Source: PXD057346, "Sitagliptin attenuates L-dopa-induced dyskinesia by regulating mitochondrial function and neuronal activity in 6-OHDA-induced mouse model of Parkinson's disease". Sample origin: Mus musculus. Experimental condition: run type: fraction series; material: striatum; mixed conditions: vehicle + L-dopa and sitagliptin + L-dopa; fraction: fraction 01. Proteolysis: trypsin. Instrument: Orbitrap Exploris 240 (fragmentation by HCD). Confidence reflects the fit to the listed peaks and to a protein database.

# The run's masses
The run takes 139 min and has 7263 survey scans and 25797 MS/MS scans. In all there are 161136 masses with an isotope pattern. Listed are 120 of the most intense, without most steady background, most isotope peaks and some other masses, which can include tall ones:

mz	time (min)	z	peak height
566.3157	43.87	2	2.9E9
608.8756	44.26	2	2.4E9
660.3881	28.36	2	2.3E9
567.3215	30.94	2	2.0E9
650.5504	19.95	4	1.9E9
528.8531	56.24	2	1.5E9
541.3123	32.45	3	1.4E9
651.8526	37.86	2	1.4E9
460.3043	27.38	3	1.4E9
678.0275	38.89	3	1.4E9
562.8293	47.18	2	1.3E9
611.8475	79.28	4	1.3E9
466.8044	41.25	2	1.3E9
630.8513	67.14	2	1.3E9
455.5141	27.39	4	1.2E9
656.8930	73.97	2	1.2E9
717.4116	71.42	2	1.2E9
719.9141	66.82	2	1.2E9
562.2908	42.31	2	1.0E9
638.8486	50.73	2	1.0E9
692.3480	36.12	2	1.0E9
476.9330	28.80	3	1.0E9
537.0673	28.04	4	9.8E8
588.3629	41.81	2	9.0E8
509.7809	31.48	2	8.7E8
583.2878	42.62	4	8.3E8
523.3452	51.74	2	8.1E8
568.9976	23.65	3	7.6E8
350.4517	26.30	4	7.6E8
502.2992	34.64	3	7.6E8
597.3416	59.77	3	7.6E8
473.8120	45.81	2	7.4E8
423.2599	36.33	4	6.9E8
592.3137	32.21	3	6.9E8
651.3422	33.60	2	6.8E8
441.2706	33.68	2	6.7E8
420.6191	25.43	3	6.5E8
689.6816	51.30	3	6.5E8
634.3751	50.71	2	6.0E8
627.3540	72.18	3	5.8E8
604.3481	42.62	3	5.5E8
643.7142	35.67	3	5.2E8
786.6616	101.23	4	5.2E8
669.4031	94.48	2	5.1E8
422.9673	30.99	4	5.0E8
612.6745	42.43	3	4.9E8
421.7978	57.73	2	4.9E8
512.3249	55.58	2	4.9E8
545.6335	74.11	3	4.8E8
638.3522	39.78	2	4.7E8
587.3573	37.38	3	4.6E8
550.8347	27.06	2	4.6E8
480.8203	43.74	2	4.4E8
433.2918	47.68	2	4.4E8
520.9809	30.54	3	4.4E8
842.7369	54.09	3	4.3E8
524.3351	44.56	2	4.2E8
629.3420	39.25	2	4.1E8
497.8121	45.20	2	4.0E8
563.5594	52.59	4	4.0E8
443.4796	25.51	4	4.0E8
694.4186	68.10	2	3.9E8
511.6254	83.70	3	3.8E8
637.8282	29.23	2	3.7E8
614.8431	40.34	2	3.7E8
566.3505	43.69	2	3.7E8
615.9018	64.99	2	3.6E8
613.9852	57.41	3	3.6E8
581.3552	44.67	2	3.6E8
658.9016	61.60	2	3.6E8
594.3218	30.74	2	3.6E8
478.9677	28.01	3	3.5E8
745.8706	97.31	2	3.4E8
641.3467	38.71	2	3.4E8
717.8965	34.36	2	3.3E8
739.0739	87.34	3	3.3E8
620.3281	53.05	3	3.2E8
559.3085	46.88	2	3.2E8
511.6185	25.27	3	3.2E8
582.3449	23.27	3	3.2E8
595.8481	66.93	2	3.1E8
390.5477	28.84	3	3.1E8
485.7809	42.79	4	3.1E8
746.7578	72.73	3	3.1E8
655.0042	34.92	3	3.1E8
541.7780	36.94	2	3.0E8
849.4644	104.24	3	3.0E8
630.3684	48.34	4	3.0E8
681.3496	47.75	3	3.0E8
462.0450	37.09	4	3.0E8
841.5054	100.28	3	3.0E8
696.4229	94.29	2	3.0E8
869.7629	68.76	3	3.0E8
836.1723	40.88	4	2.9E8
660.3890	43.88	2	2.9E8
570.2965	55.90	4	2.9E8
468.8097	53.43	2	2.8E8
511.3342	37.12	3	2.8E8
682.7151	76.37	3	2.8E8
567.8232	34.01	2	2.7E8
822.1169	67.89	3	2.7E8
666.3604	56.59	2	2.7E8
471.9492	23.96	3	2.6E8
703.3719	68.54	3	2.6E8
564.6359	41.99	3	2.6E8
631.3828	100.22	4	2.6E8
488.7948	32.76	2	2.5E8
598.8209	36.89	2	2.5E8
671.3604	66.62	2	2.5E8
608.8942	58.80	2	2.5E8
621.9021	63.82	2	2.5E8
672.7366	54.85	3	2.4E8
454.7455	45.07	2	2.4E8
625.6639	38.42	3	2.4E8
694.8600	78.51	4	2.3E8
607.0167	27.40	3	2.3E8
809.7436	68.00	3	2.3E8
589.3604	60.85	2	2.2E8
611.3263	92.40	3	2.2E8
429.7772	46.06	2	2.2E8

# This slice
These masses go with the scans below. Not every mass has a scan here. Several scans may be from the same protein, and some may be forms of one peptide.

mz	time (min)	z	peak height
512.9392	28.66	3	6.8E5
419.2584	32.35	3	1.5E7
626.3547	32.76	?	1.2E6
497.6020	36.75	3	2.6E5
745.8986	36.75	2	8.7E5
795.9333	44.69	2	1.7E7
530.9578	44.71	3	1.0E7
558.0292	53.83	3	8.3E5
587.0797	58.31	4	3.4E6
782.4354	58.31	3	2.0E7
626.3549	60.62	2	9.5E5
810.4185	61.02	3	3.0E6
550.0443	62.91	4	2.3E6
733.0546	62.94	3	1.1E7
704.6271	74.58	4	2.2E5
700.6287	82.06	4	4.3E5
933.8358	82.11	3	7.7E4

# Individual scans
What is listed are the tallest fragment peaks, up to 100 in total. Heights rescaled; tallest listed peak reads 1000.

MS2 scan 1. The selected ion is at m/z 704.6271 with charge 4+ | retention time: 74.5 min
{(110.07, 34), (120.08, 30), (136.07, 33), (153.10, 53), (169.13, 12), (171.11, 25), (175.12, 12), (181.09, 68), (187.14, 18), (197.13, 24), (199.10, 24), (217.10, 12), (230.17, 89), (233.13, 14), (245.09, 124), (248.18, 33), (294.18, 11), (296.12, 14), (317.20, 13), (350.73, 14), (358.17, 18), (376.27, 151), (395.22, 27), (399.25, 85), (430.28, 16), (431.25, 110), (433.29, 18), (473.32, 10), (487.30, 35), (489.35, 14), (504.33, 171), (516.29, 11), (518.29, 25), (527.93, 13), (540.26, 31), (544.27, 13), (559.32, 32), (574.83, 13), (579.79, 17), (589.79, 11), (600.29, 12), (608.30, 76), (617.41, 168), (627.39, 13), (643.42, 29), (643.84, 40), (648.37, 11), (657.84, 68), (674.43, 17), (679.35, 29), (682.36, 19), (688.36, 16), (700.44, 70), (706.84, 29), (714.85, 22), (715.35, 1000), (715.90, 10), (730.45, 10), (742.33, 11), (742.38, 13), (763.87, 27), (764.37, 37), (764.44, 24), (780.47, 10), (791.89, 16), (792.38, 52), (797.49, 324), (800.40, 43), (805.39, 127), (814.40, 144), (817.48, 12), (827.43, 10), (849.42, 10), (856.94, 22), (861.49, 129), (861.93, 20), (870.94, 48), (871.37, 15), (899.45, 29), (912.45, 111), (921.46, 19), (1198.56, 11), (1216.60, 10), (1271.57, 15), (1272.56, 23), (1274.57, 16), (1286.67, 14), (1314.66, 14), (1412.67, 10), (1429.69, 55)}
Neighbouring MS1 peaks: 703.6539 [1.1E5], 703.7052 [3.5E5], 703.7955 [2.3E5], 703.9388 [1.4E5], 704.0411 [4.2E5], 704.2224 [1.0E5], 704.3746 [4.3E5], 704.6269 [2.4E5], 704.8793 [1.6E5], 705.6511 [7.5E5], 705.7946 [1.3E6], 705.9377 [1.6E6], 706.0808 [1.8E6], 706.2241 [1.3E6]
Interpreted peaks: 376.27 [y1]; 504.33 [y2]; 617.41 [y3]; 764.44 [y4]; 861.49 [y5]; 431.25 [y5++]; 317.20 [b1]; 430.28 [b2]; 559.32 [b3]; 688.36 [b4]; 544.27 [b7++]; 579.79 [b8++]; 608.30 [b9++]; 1314.66 [b10]; 657.84 [b10++]; 1429.69 [b11]; 715.35 [b11++]; 763.87 [b12++]; 814.40 [b13++]; 870.94 [b14++]; 921.46 [b15++]; 487.30 [y2-NH3]; 700.44 [y4-CH4SO]; 797.49 [y5-CH4SO]; 399.25 [y5-CH4SO++]; 827.43 [b5-NH3]; 1198.56 [b9-NH3]; 1412.67 [b11-NH3]; 706.84 [b11-NH3++]; 805.39 [b13-H2O++]; 861.93 [b14-H2O++]; 912.45 [b15-H2O++]; 1286.67 [a10]; 171.11 [int(PT-CO)]; 181.09 [int(PT-H2O)]; 199.10 [int(PT)]; 217.10 [int(PM(+15.99)-CO)]; 245.09 [int(PM(+15.99))]; 358.17 [int(IPM(+15.99))]; 230.17 [cleaved tag]; 764.37 [b12++ iso1]
Candidate: (+229.16)-SLEERENAGVDPTLTIPM(+15.99)IQK(+229.16), probability 0.99
Protein: G-patch domain and KOW motifs-containing protein (Gpkow, Q56A08)

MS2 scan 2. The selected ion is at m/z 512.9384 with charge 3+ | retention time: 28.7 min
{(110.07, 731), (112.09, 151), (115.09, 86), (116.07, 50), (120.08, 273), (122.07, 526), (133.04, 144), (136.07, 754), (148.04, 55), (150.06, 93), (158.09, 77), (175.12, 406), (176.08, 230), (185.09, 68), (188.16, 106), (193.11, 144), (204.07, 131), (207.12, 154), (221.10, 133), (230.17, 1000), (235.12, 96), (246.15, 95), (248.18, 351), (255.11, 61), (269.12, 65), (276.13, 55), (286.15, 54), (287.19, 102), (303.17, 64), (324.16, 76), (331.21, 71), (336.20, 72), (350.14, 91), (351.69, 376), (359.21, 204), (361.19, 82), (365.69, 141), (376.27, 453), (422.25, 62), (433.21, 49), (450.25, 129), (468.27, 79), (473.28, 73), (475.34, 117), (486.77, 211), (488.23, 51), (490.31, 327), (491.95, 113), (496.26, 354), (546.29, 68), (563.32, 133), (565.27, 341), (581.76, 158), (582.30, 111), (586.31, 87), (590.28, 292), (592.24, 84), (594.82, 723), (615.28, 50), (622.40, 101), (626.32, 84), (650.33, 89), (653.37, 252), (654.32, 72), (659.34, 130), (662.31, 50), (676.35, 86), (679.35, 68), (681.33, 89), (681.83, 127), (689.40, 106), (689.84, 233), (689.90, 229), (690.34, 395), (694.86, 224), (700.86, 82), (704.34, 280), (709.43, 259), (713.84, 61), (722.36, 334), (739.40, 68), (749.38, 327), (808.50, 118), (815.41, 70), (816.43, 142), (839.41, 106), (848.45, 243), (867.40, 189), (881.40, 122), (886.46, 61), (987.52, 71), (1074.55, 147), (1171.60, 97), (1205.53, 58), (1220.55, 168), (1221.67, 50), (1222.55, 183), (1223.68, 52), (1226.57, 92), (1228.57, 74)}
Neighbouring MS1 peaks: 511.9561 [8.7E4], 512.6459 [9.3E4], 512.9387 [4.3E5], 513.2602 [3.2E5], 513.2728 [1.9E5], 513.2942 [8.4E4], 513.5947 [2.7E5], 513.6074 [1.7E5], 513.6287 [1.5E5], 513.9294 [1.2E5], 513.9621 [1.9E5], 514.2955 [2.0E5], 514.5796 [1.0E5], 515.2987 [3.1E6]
Interpreted peaks: 376.27 [y1]; 490.31 [y2]; 653.37 [y3]; 816.43 [y4]; 486.77 [y5++]; 287.19 [b1]; 450.25 [b2]; 565.27 [b3]; 361.19 [b4++]; 473.28 [y2-NH3]; 704.34 [b4-NH3]; 867.40 [b5-NH3]; 422.25 [a2]; 112.09 [imm R-NH3]; 136.07 [imm Y]; 230.17 [cleaved tag]
Candidate: (+229.16)-GYDRYYNK(+229.16), probability 0.99
Protein: ATP synthase F(0) complex subunit f, mitochondrial (Atp5mf, P56135)

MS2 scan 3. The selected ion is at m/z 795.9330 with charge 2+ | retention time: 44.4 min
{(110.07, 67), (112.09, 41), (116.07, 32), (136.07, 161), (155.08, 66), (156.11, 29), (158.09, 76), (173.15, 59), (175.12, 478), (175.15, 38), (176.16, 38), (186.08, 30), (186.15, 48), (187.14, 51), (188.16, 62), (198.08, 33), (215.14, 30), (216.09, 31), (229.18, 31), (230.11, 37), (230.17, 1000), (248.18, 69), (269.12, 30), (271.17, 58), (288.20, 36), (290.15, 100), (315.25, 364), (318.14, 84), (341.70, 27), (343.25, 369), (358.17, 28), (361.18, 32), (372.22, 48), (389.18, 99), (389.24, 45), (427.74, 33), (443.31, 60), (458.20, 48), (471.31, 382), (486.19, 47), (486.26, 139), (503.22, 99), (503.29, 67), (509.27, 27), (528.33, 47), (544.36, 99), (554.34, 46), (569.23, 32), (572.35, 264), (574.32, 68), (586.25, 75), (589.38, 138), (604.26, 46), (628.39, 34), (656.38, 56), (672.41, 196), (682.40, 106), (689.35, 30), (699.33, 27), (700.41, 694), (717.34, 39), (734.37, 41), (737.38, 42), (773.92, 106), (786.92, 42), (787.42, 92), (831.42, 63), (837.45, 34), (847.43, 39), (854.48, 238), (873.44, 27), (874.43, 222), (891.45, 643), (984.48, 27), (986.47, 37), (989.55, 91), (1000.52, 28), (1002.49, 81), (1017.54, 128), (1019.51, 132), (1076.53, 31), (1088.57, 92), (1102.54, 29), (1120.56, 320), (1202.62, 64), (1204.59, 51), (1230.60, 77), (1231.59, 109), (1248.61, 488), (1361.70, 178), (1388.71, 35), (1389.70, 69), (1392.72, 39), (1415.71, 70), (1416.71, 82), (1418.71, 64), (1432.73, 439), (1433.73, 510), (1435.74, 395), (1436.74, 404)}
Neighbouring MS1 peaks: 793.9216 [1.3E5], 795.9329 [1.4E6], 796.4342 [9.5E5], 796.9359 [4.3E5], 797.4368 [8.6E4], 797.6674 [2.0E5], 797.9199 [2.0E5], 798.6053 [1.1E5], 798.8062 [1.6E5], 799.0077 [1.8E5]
Interpreted peaks: 175.12 [y1]; 288.20 [y2]; 389.24 [y3]; 503.29 [y4]; 574.32 [y5]; 737.38 [y6]; 891.45 [y8]; 1019.51 [y9]; 1120.56 [y10]; 1248.61 [y11]; 343.25 [b1]; 471.31 [b2]; 572.35 [b3]; 700.41 [b4]; 854.48 [b6]; 1017.54 [b7]; 1088.57 [b8]; 1202.62 [b9]; 158.09 [y1-NH3]; 271.17 [y2-NH3]; 372.22 [y3-NH3]; 486.26 [y4-NH3]; 873.44 [y8-H2O]; 874.43 [y8-NH3]; 1002.49 [y9-NH3]; 1102.54 [y10-H2O]; 1230.60 [y11-H2O]; 1231.59 [y11-NH3]; 554.34 [b3-H2O]; 682.40 [b4-H2O]; 837.45 [b6-NH3]; 1000.52 [b7-NH3]; 315.25 [a1]; 443.31 [a2]; 544.36 [a3]; 672.41 [a4]; 989.55 [a7]; 786.92 [parent-H2O++]; 787.42 [parent-NH3++]; 155.08 [int(PG)]; 186.08 [int(AN)]; 187.14 [int(TL-CO)]; 198.08 [int(NT-H2O)]; 215.14 [int(TL)]; 216.09 [int(NT)]; 230.11 [int(QT)]; 318.14 [int(PGY)]; 358.17 [int(QTQ)]; 389.18 [int(PGYA)]; 503.22 [int(PGYAN)]; 604.26 [int(PGYANT)]; 112.09 [imm R-NH3]; 136.07 [imm Y]; 230.17 [cleaved tag]
Candidate: (+229.16)-IQTQPGYANTLR, probability 0.99
Protein: Solute carrier family 25 member 3 (Slc25a3, Q8VEM8)

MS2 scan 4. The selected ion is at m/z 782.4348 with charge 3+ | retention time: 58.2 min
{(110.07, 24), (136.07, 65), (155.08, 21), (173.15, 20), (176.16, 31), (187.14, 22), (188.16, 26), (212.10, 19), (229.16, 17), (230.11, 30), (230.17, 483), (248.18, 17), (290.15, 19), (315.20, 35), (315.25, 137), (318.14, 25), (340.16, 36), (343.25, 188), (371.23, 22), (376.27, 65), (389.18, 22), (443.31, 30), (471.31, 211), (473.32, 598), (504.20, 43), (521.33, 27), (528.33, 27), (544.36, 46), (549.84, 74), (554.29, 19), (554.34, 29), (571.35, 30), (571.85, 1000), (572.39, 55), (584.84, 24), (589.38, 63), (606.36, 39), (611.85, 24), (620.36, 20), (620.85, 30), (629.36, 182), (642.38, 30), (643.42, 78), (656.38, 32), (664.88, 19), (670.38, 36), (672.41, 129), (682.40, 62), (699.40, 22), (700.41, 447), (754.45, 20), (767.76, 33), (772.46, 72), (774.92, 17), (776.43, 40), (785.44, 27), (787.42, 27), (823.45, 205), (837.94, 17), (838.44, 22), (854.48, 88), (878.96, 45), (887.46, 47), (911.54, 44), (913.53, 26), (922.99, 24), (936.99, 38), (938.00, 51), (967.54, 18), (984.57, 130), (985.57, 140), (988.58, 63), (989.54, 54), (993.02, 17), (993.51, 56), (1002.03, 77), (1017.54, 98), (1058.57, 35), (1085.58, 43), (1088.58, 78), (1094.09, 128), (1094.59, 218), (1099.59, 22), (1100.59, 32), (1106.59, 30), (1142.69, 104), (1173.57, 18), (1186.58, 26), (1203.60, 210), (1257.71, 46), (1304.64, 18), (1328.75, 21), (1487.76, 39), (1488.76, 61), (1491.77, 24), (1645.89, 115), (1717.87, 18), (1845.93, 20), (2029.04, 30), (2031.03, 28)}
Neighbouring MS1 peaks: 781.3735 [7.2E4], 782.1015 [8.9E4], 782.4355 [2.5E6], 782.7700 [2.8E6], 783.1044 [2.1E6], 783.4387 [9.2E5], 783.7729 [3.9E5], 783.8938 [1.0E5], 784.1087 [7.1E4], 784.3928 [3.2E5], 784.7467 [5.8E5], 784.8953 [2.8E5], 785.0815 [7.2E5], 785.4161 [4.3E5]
Relative to scan 3, the neutral mass is about 754.43 Da heavier. The peaks in common include that scan's b1, b2, b4, b6, b7 and b8. Moved by the same mass: that scan's y4 to 1257.71 (y9 here), y5 to 1328.75 (y10 here), y8 to 1645.89 (y13 here).
Interpreted peaks: 376.27 [y1]; 473.32 [y2]; 572.39 [y3]; 643.42 [y4]; 772.46 [y5]; 521.33 [y7++]; 1142.69 [y8]; 571.85 [y8++]; 1257.71 [y9]; 629.36 [y9++]; 1328.75 [y10]; 664.88 [y10++]; 774.92 [y12++]; 1645.89 [y13]; 823.45 [y13++]; 938.00 [y15++]; 1002.03 [y16++]; 343.25 [b1]; 471.31 [b2]; 700.41 [b4]; 854.48 [b6]; 1017.54 [b7]; 1088.58 [b8]; 1203.60 [b9]; 1304.64 [b10]; 787.42 [b12++]; 887.46 [b14++]; 936.99 [b15++]; 754.45 [y5-H2O]; 911.54 [y6-NH3]; 620.36 [y9-H2O++]; 620.85 [y9-NH3++]; 878.96 [y14-NH3++]; 993.02 [y16-H2O++]; 993.51 [y16-NH3++]; 554.34 [b3-H2O]; 682.40 [b4-H2O]; 1186.58 [b9-NH3]; 315.25 [a1]; 443.31 [a2]; 544.36 [a3]; 672.41 [a4]; 989.54 [a7]; 776.43 [parent-H2O+++]; 155.08 [int(PG)]; 212.10 [int(QT-H2O)]; 230.11 [int(QT)]; 318.14 [int(PGY)]; 371.23 [int(TLR)]; 389.18 [int(PGYA)]; 504.20 [int(PGYAN(+0.98))]; 136.07 [imm Y]; 230.17 [cleaved tag]
Candidate: (+229.16)-IQTQPGYAN(+0.98)TLREAVPK(+229.16), probability 0.99
Protein: Solute carrier family 25 member 3 (Slc25a3, Q8VEM8)

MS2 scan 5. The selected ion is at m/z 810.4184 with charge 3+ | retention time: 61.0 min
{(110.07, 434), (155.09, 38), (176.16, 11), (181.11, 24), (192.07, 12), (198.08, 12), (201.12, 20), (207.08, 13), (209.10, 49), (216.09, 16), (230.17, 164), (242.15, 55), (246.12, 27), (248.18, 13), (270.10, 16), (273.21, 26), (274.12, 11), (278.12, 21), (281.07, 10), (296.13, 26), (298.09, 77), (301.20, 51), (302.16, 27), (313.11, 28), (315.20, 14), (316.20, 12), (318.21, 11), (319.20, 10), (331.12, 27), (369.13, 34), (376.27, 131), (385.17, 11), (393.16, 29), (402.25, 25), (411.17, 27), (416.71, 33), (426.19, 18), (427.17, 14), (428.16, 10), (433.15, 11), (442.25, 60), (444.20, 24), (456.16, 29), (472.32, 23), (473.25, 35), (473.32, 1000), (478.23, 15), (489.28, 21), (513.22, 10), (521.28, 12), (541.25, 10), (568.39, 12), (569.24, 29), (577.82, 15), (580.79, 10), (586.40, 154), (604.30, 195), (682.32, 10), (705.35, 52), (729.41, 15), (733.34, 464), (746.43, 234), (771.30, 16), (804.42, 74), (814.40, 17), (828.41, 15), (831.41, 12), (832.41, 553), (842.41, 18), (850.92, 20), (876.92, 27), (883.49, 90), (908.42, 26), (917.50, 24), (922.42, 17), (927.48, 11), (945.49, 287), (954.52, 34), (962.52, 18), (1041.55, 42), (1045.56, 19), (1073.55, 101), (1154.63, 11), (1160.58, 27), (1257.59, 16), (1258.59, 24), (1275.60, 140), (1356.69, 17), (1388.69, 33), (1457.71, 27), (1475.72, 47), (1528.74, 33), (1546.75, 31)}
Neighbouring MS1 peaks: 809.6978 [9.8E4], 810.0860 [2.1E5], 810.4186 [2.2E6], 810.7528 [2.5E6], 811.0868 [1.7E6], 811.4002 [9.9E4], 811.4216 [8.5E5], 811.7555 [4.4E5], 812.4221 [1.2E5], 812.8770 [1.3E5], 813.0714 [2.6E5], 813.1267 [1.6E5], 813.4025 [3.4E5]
Interpreted peaks: 376.27 [y1]; 473.32 [y2]; 586.40 [y3]; 746.43 [y4]; 883.49 [y5]; 442.25 [y5++]; 954.52 [y6]; 1041.55 [y7]; 521.28 [y7++]; 1154.63 [y8]; 577.82 [y8++]; 1356.69 [y10]; 301.20 [b1]; 402.25 [b2]; 489.28 [b3]; 604.30 [b4]; 733.34 [b5]; 832.41 [b6]; 945.49 [b7]; 1073.55 [b8]; 1160.58 [b9]; 1275.60 [b10]; 1388.69 [b11]; 1475.72 [b12]; 1546.75 [b13]; 842.41 [b14++]; 922.42 [b15++]; 568.39 [y3-H2O]; 729.41 [y4-NH3]; 814.40 [b6-H2O]; 927.48 [b7-H2O]; 1257.59 [b10-H2O]; 1258.59 [b10-NH3]; 1457.71 [b12-H2O]; 1528.74 [b13-H2O]; 273.21 [a1]; 705.35 [a5]; 917.50 [a7]; 1045.56 [a8]; 804.42 [parent-H2O+++]; 181.11 [int(AH-CO)]; 198.08 [int(QS-H2O)]; 201.12 [int(LS)]; 209.10 [int(AH)]; 216.09 [int(QS)]; 242.15 [int(LQ)]; 246.12 [int(C(+57.02)I-CO)]; 270.10 [int(HC(+57.02)-CO)]; 274.12 [int(C(+57.02)I)]; 278.12 [int(SAH-H2O)]; 296.13 [int(SAH)]; 298.09 [int(HC(+57.02))]; 313.11 [int(QSD-H2O)]; 331.12 [int(QSD)]; 369.13 [int(AHC(+57.02))]; 411.17 [int(HC(+57.02)I)]; 433.15 [int(TSDE)]; 444.20 [int(LQSD)]; 456.16 [int(SAHC(+57.02))]; 110.07 [imm H]; 230.17 [cleaved tag]
Candidate: (+229.16)-ATSDEVLQSDLSAHC(+57.02)IPK(+229.16), probability 0.99
Protein: Protein phosphatase 1E (Ppm1e, Q80TL0)

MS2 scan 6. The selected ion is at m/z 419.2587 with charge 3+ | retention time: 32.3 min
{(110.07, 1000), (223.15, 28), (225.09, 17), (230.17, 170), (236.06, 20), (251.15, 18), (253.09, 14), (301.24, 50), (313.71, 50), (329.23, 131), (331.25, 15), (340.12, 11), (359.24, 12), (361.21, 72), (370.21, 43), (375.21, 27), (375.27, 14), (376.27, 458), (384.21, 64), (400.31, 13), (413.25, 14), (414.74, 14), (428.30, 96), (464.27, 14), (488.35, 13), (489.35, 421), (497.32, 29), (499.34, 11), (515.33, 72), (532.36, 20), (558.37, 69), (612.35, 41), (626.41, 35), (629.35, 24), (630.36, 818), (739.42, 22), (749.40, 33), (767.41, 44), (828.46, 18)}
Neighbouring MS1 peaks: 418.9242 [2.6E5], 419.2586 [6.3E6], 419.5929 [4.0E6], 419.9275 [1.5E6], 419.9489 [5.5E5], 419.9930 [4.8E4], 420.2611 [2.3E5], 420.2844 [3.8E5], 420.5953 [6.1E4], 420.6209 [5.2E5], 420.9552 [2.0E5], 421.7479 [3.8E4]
Interpreted peaks: 376.27 [y1]; 489.35 [y2]; 626.41 [y3]; 313.71 [y3++]; 828.46 [y5]; 414.74 [y5++]; 464.27 [y6++]; 329.23 [b1]; 428.30 [b2]; 515.33 [b3]; 630.36 [b4]; 767.41 [b5]; 384.21 [b5++]; 359.24 [y1-NH3]; 497.32 [b3-H2O]; 612.35 [b4-H2O]; 749.40 [b5-H2O]; 375.21 [b5-H2O++]; 301.24 [a1]; 400.31 [a2]; 739.42 [a5]; 413.25 [parent-H2O+++]; 223.15 [int(HL-CO)]; 225.09 [int(DH-CO)]; 251.15 [int(HL)]; 253.09 [int(DH)]; 340.12 [int(SDH)]; 110.07 [imm H]; 230.17 [cleaved tag]
Candidate: (+229.16)-VVSDHLK(+229.16), probability 0.99
Protein: Protein phosphatase 1E (Ppm1e, Q80TL0)

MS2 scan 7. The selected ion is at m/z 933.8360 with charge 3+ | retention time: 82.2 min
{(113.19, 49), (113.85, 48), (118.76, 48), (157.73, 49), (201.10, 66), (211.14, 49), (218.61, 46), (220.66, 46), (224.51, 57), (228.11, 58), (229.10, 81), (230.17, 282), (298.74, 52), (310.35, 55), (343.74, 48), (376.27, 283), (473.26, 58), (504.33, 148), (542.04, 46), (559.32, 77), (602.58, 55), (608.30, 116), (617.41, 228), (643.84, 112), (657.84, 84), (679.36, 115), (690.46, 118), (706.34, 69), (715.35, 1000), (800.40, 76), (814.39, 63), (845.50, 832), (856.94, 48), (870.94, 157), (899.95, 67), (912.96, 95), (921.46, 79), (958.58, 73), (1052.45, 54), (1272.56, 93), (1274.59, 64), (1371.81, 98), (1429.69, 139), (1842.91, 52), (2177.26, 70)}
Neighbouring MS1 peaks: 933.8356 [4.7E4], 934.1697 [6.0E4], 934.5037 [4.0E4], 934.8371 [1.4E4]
Compared with scan 1, the neutral mass is about 15.99 Da lighter. Shared peaks include scan 1's b11, b11++, b13++, b14++, b15++, y1, y2 and y3. Shifted by that mass: scan 1's y5 to 845.50.
Interpreted peaks: 376.27 [y1]; 504.33 [y2]; 617.41 [y3]; 845.50 [y5]; 958.58 [y6]; 559.32 [b3]; 608.30 [b9++]; 657.84 [b10++]; 1429.69 [b11]; 715.35 [b11++]; 814.39 [b13++]; 870.94 [b14++]; 921.46 [b15++]; 706.34 [b11-H2O++]; 912.96 [b15-NH3++]; 201.10 [int(PM-CO)]; 229.10 [int(PM)]; 230.17 [cleaved tag]
Candidate: (+229.16)-SLEERENAGVDPTLTIPMIQK(+229.16), probability 0.99
Protein: G-patch domain and KOW motifs-containing protein (Gpkow, Q56A08)

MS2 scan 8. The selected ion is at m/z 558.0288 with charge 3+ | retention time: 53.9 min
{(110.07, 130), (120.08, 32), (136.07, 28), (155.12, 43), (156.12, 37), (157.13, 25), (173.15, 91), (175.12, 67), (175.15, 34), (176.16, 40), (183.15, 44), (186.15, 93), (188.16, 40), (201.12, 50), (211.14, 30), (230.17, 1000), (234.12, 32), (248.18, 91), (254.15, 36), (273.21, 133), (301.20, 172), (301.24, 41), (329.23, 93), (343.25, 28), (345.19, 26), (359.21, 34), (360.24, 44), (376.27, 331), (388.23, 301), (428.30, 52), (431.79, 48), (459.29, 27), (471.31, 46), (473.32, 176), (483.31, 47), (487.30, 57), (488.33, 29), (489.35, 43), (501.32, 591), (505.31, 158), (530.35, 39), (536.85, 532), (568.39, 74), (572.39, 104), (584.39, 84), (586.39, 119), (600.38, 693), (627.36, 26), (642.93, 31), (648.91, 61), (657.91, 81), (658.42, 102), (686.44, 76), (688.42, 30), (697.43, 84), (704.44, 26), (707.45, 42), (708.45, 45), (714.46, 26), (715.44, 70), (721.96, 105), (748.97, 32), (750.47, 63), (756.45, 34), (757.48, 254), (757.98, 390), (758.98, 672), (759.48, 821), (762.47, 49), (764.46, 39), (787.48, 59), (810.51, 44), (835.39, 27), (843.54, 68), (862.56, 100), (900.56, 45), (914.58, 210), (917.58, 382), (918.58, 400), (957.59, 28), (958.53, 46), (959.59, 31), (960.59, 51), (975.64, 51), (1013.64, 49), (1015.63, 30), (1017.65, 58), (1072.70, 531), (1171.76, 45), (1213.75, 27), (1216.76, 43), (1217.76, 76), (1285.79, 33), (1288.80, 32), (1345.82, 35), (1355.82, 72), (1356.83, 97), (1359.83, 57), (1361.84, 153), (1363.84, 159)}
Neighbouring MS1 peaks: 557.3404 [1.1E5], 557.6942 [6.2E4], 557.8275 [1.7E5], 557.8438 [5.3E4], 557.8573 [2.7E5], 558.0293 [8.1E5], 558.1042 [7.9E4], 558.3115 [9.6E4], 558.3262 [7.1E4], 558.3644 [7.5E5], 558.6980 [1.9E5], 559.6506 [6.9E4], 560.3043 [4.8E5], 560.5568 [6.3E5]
Interpreted peaks: 376.27 [y1]; 505.31 [y2]; 862.56 [y3]; 431.79 [y3++]; 975.64 [y4]; 488.33 [y4++]; 1072.70 [y5]; 536.85 [y5++]; 1171.76 [y6]; 586.39 [y6++]; 642.93 [y7++]; 686.44 [y8++]; 301.20 [b1]; 388.23 [b2]; 501.32 [b3]; 600.38 [b4]; 697.43 [b5]; 810.51 [b6]; 584.39 [b7++]; 648.91 [b8++]; 487.30 [y2-H2O]; 483.31 [b3-H2O]; 273.21 [a1]; 360.24 [a2]; 473.32 [a3]; 572.39 [a4]; 568.39 [int(PLK(+229.16))]; 230.17 [cleaved tag]
Candidate: (+229.16)-ASLVPLK(+229.16)EK(+229.16), probability 0.99
Protein: ATP synthase F(0) complex subunit f, mitochondrial (Atp5mf, P56135)

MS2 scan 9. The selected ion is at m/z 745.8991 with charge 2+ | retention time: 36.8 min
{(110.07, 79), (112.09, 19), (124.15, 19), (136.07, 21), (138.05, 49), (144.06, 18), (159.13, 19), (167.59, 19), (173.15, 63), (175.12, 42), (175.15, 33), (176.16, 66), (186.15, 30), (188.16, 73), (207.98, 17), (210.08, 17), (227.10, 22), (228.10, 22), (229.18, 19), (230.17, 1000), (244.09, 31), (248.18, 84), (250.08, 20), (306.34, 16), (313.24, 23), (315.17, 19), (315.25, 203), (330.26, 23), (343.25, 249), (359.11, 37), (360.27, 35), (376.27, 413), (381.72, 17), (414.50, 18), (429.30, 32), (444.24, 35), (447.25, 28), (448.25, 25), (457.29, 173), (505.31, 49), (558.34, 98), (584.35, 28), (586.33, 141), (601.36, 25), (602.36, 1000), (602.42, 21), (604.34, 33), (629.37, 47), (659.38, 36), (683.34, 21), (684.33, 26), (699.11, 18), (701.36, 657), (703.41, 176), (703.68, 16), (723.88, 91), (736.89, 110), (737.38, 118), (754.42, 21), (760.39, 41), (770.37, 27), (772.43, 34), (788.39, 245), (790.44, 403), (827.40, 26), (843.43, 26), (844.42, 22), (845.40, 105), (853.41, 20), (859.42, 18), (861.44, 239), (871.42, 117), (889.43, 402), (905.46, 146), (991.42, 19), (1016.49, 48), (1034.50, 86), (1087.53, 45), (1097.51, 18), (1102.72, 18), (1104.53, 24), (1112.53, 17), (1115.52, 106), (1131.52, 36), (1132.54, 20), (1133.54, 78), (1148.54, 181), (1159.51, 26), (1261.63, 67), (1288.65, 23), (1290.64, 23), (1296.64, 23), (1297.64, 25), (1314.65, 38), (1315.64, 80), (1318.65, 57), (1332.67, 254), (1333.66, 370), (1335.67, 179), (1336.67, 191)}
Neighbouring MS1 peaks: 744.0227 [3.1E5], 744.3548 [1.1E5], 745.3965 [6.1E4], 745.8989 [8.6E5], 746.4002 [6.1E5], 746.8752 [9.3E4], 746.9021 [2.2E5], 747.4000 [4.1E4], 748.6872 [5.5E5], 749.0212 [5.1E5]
Interpreted peaks: 376.27 [y1]; 505.31 [y2]; 602.36 [y3]; 703.41 [y4]; 790.44 [y5]; 905.46 [y6]; 1034.50 [y7]; 1148.54 [y8]; 343.25 [b1]; 457.29 [b2]; 586.33 [b3]; 701.36 [b4]; 788.39 [b5]; 889.43 [b6]; 1115.52 [b8]; 584.35 [y3-H2O]; 772.43 [y5-H2O]; 1016.49 [y7-H2O]; 1131.52 [y8-NH3]; 683.34 [b4-H2O]; 684.33 [b4-NH3]; 770.37 [b5-H2O]; 871.42 [b6-H2O]; 1097.51 [b8-H2O]; 315.25 [a1]; 429.30 [a2]; 558.34 [a3]; 760.39 [a5]; 861.44 [a6]; 1087.53 [a8]; 736.89 [parent-H2O++]; 737.38 [parent-NH3++]; 227.10 [int(PE)]; 244.09 [int(NE)]; 359.11 [int(NEN(+0.98))]; 230.17 [cleaved tag]
Candidate: (+229.16)-LNEN(+0.98)STPEK(+229.16), probability 0.99
Protein: Sodium channel protein type 2 subunit alpha (Scn2a, B1AWN6)

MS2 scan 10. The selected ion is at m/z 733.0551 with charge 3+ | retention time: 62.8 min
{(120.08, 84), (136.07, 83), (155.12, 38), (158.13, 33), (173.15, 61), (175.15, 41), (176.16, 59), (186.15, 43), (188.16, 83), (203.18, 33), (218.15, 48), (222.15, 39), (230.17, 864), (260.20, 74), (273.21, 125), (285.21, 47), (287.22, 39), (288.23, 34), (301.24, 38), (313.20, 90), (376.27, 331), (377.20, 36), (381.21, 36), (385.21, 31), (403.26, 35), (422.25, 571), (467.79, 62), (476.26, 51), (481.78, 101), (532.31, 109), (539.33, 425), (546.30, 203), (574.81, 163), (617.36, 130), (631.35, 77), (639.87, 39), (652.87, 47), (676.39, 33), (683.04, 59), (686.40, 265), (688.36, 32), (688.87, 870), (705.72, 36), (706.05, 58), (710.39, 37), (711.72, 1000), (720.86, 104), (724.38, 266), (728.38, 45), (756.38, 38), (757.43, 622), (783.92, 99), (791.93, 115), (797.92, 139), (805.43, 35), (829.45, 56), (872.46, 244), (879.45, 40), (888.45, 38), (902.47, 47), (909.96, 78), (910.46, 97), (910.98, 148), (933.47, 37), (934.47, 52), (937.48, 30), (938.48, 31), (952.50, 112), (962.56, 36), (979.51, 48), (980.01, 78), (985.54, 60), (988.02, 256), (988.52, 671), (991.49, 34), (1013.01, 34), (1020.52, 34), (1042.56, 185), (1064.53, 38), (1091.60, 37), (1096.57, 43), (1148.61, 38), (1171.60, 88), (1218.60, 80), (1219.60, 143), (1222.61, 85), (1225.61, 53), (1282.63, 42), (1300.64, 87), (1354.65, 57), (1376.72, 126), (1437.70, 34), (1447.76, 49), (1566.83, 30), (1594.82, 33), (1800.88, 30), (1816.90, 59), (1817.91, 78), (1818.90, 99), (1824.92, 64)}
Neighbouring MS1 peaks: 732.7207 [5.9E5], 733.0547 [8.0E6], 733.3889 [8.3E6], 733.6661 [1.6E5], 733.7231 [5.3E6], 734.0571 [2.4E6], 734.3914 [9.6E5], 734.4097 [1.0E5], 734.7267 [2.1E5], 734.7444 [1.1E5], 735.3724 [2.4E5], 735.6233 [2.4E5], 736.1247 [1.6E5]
Interpreted peaks: 376.27 [y1]; 539.33 [y2]; 686.40 [y3]; 757.43 [y4]; 872.46 [y5]; 985.54 [y6]; 1042.56 [y7]; 1171.60 [y8]; 1300.64 [y9]; 829.45 [y10++]; 910.98 [y11++]; 377.20 [b1]; 720.86 [b8++]; 756.38 [b9++]; 1282.63 [y9-H2O]; 902.47 [y11-NH3++]; 476.26 [b2-CH4SO]; 962.56 [b4-CH4SO]; 1091.60 [b5-CH4SO]; 1148.61 [b6-CH4SO]; 1376.72 [b8-CH4SO]; 1447.76 [b9-CH4SO]; 1594.82 [b10-CH4SO]; 711.72 [parent-CH4SO+++]; 120.08 [imm F]; 136.07 [imm Y]; 230.17 [cleaved tag]
Candidate: (+229.16)-M(+15.99)YK(+229.16)EEGLN(+0.98)AFYK(+229.16), probability 0.99
Protein: Solute carrier family 25 member 3 (Slc25a3, Q8VEM8)

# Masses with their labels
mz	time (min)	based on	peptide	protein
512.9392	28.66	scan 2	(+229.16)-GYDRYYNK(+229.16)	Atp5mf
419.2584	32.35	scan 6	(+229.16)-VVSDHLK(+229.16)	Ppm1e
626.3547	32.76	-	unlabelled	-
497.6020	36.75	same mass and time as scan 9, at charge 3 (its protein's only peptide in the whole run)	(+229.16)-LNEN(+0.98)STPEK(+229.16)	Scn2a (rests on one peptide)
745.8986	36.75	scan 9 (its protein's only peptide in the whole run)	(+229.16)-LNEN(+0.98)STPEK(+229.16)	Scn2a (rests on one peptide)
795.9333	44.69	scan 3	(+229.16)-IQTQPGYANTLR	Slc25a3
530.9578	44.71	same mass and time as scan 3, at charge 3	(+229.16)-IQTQPGYANTLR	Slc25a3
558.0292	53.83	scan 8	(+229.16)-ASLVPLK(+229.16)EK(+229.16)	Atp5mf
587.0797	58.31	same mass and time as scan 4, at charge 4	(+229.16)-IQTQPGYAN(+0.98)TLREAVPK(+229.16)	Slc25a3
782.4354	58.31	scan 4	(+229.16)-IQTQPGYAN(+0.98)TLREAVPK(+229.16)	Slc25a3
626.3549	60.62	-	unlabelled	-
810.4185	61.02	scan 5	(+229.16)-ATSDEVLQSDLSAHC(+57.02)IPK(+229.16)	Ppm1e
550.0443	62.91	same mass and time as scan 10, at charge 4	(+229.16)-M(+15.99)YK(+229.16)EEGLN(+0.98)AFYK(+229.16)	Slc25a3
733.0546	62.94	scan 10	(+229.16)-M(+15.99)YK(+229.16)EEGLN(+0.98)AFYK(+229.16)	Slc25a3
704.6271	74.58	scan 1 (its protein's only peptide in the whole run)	(+229.16)-SLEERENAGVDPTLTIPM(+15.99)IQK(+229.16)	Gpkow (rests on one peptide)
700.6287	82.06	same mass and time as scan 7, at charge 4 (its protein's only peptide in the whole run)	(+229.16)-SLEERENAGVDPTLTIPMIQK(+229.16)	Gpkow (rests on one peptide)
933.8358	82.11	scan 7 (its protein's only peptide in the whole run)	(+229.16)-SLEERENAGVDPTLTIPMIQK(+229.16)	Gpkow (rests on one peptide)

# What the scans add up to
- Scans 2 and 8: 2 peptides of ATP synthase F(0) complex subunit f, mitochondrial (Atp5mf, P56135). These scans cover residues 2-10 and 41-48 of its 88 residues.
- Scans 3, 4 and 10: 3 peptides of Solute carrier family 25 member 3 (Slc25a3, Q8VEM8). These scans cover residues 185-213 of its 357 residues.
- Scans 5 and 6: 2 peptides of Protein phosphatase 1E (Ppm1e, Q80TL0). These scans cover residues 165-182 and 446-452 of its 749 residues.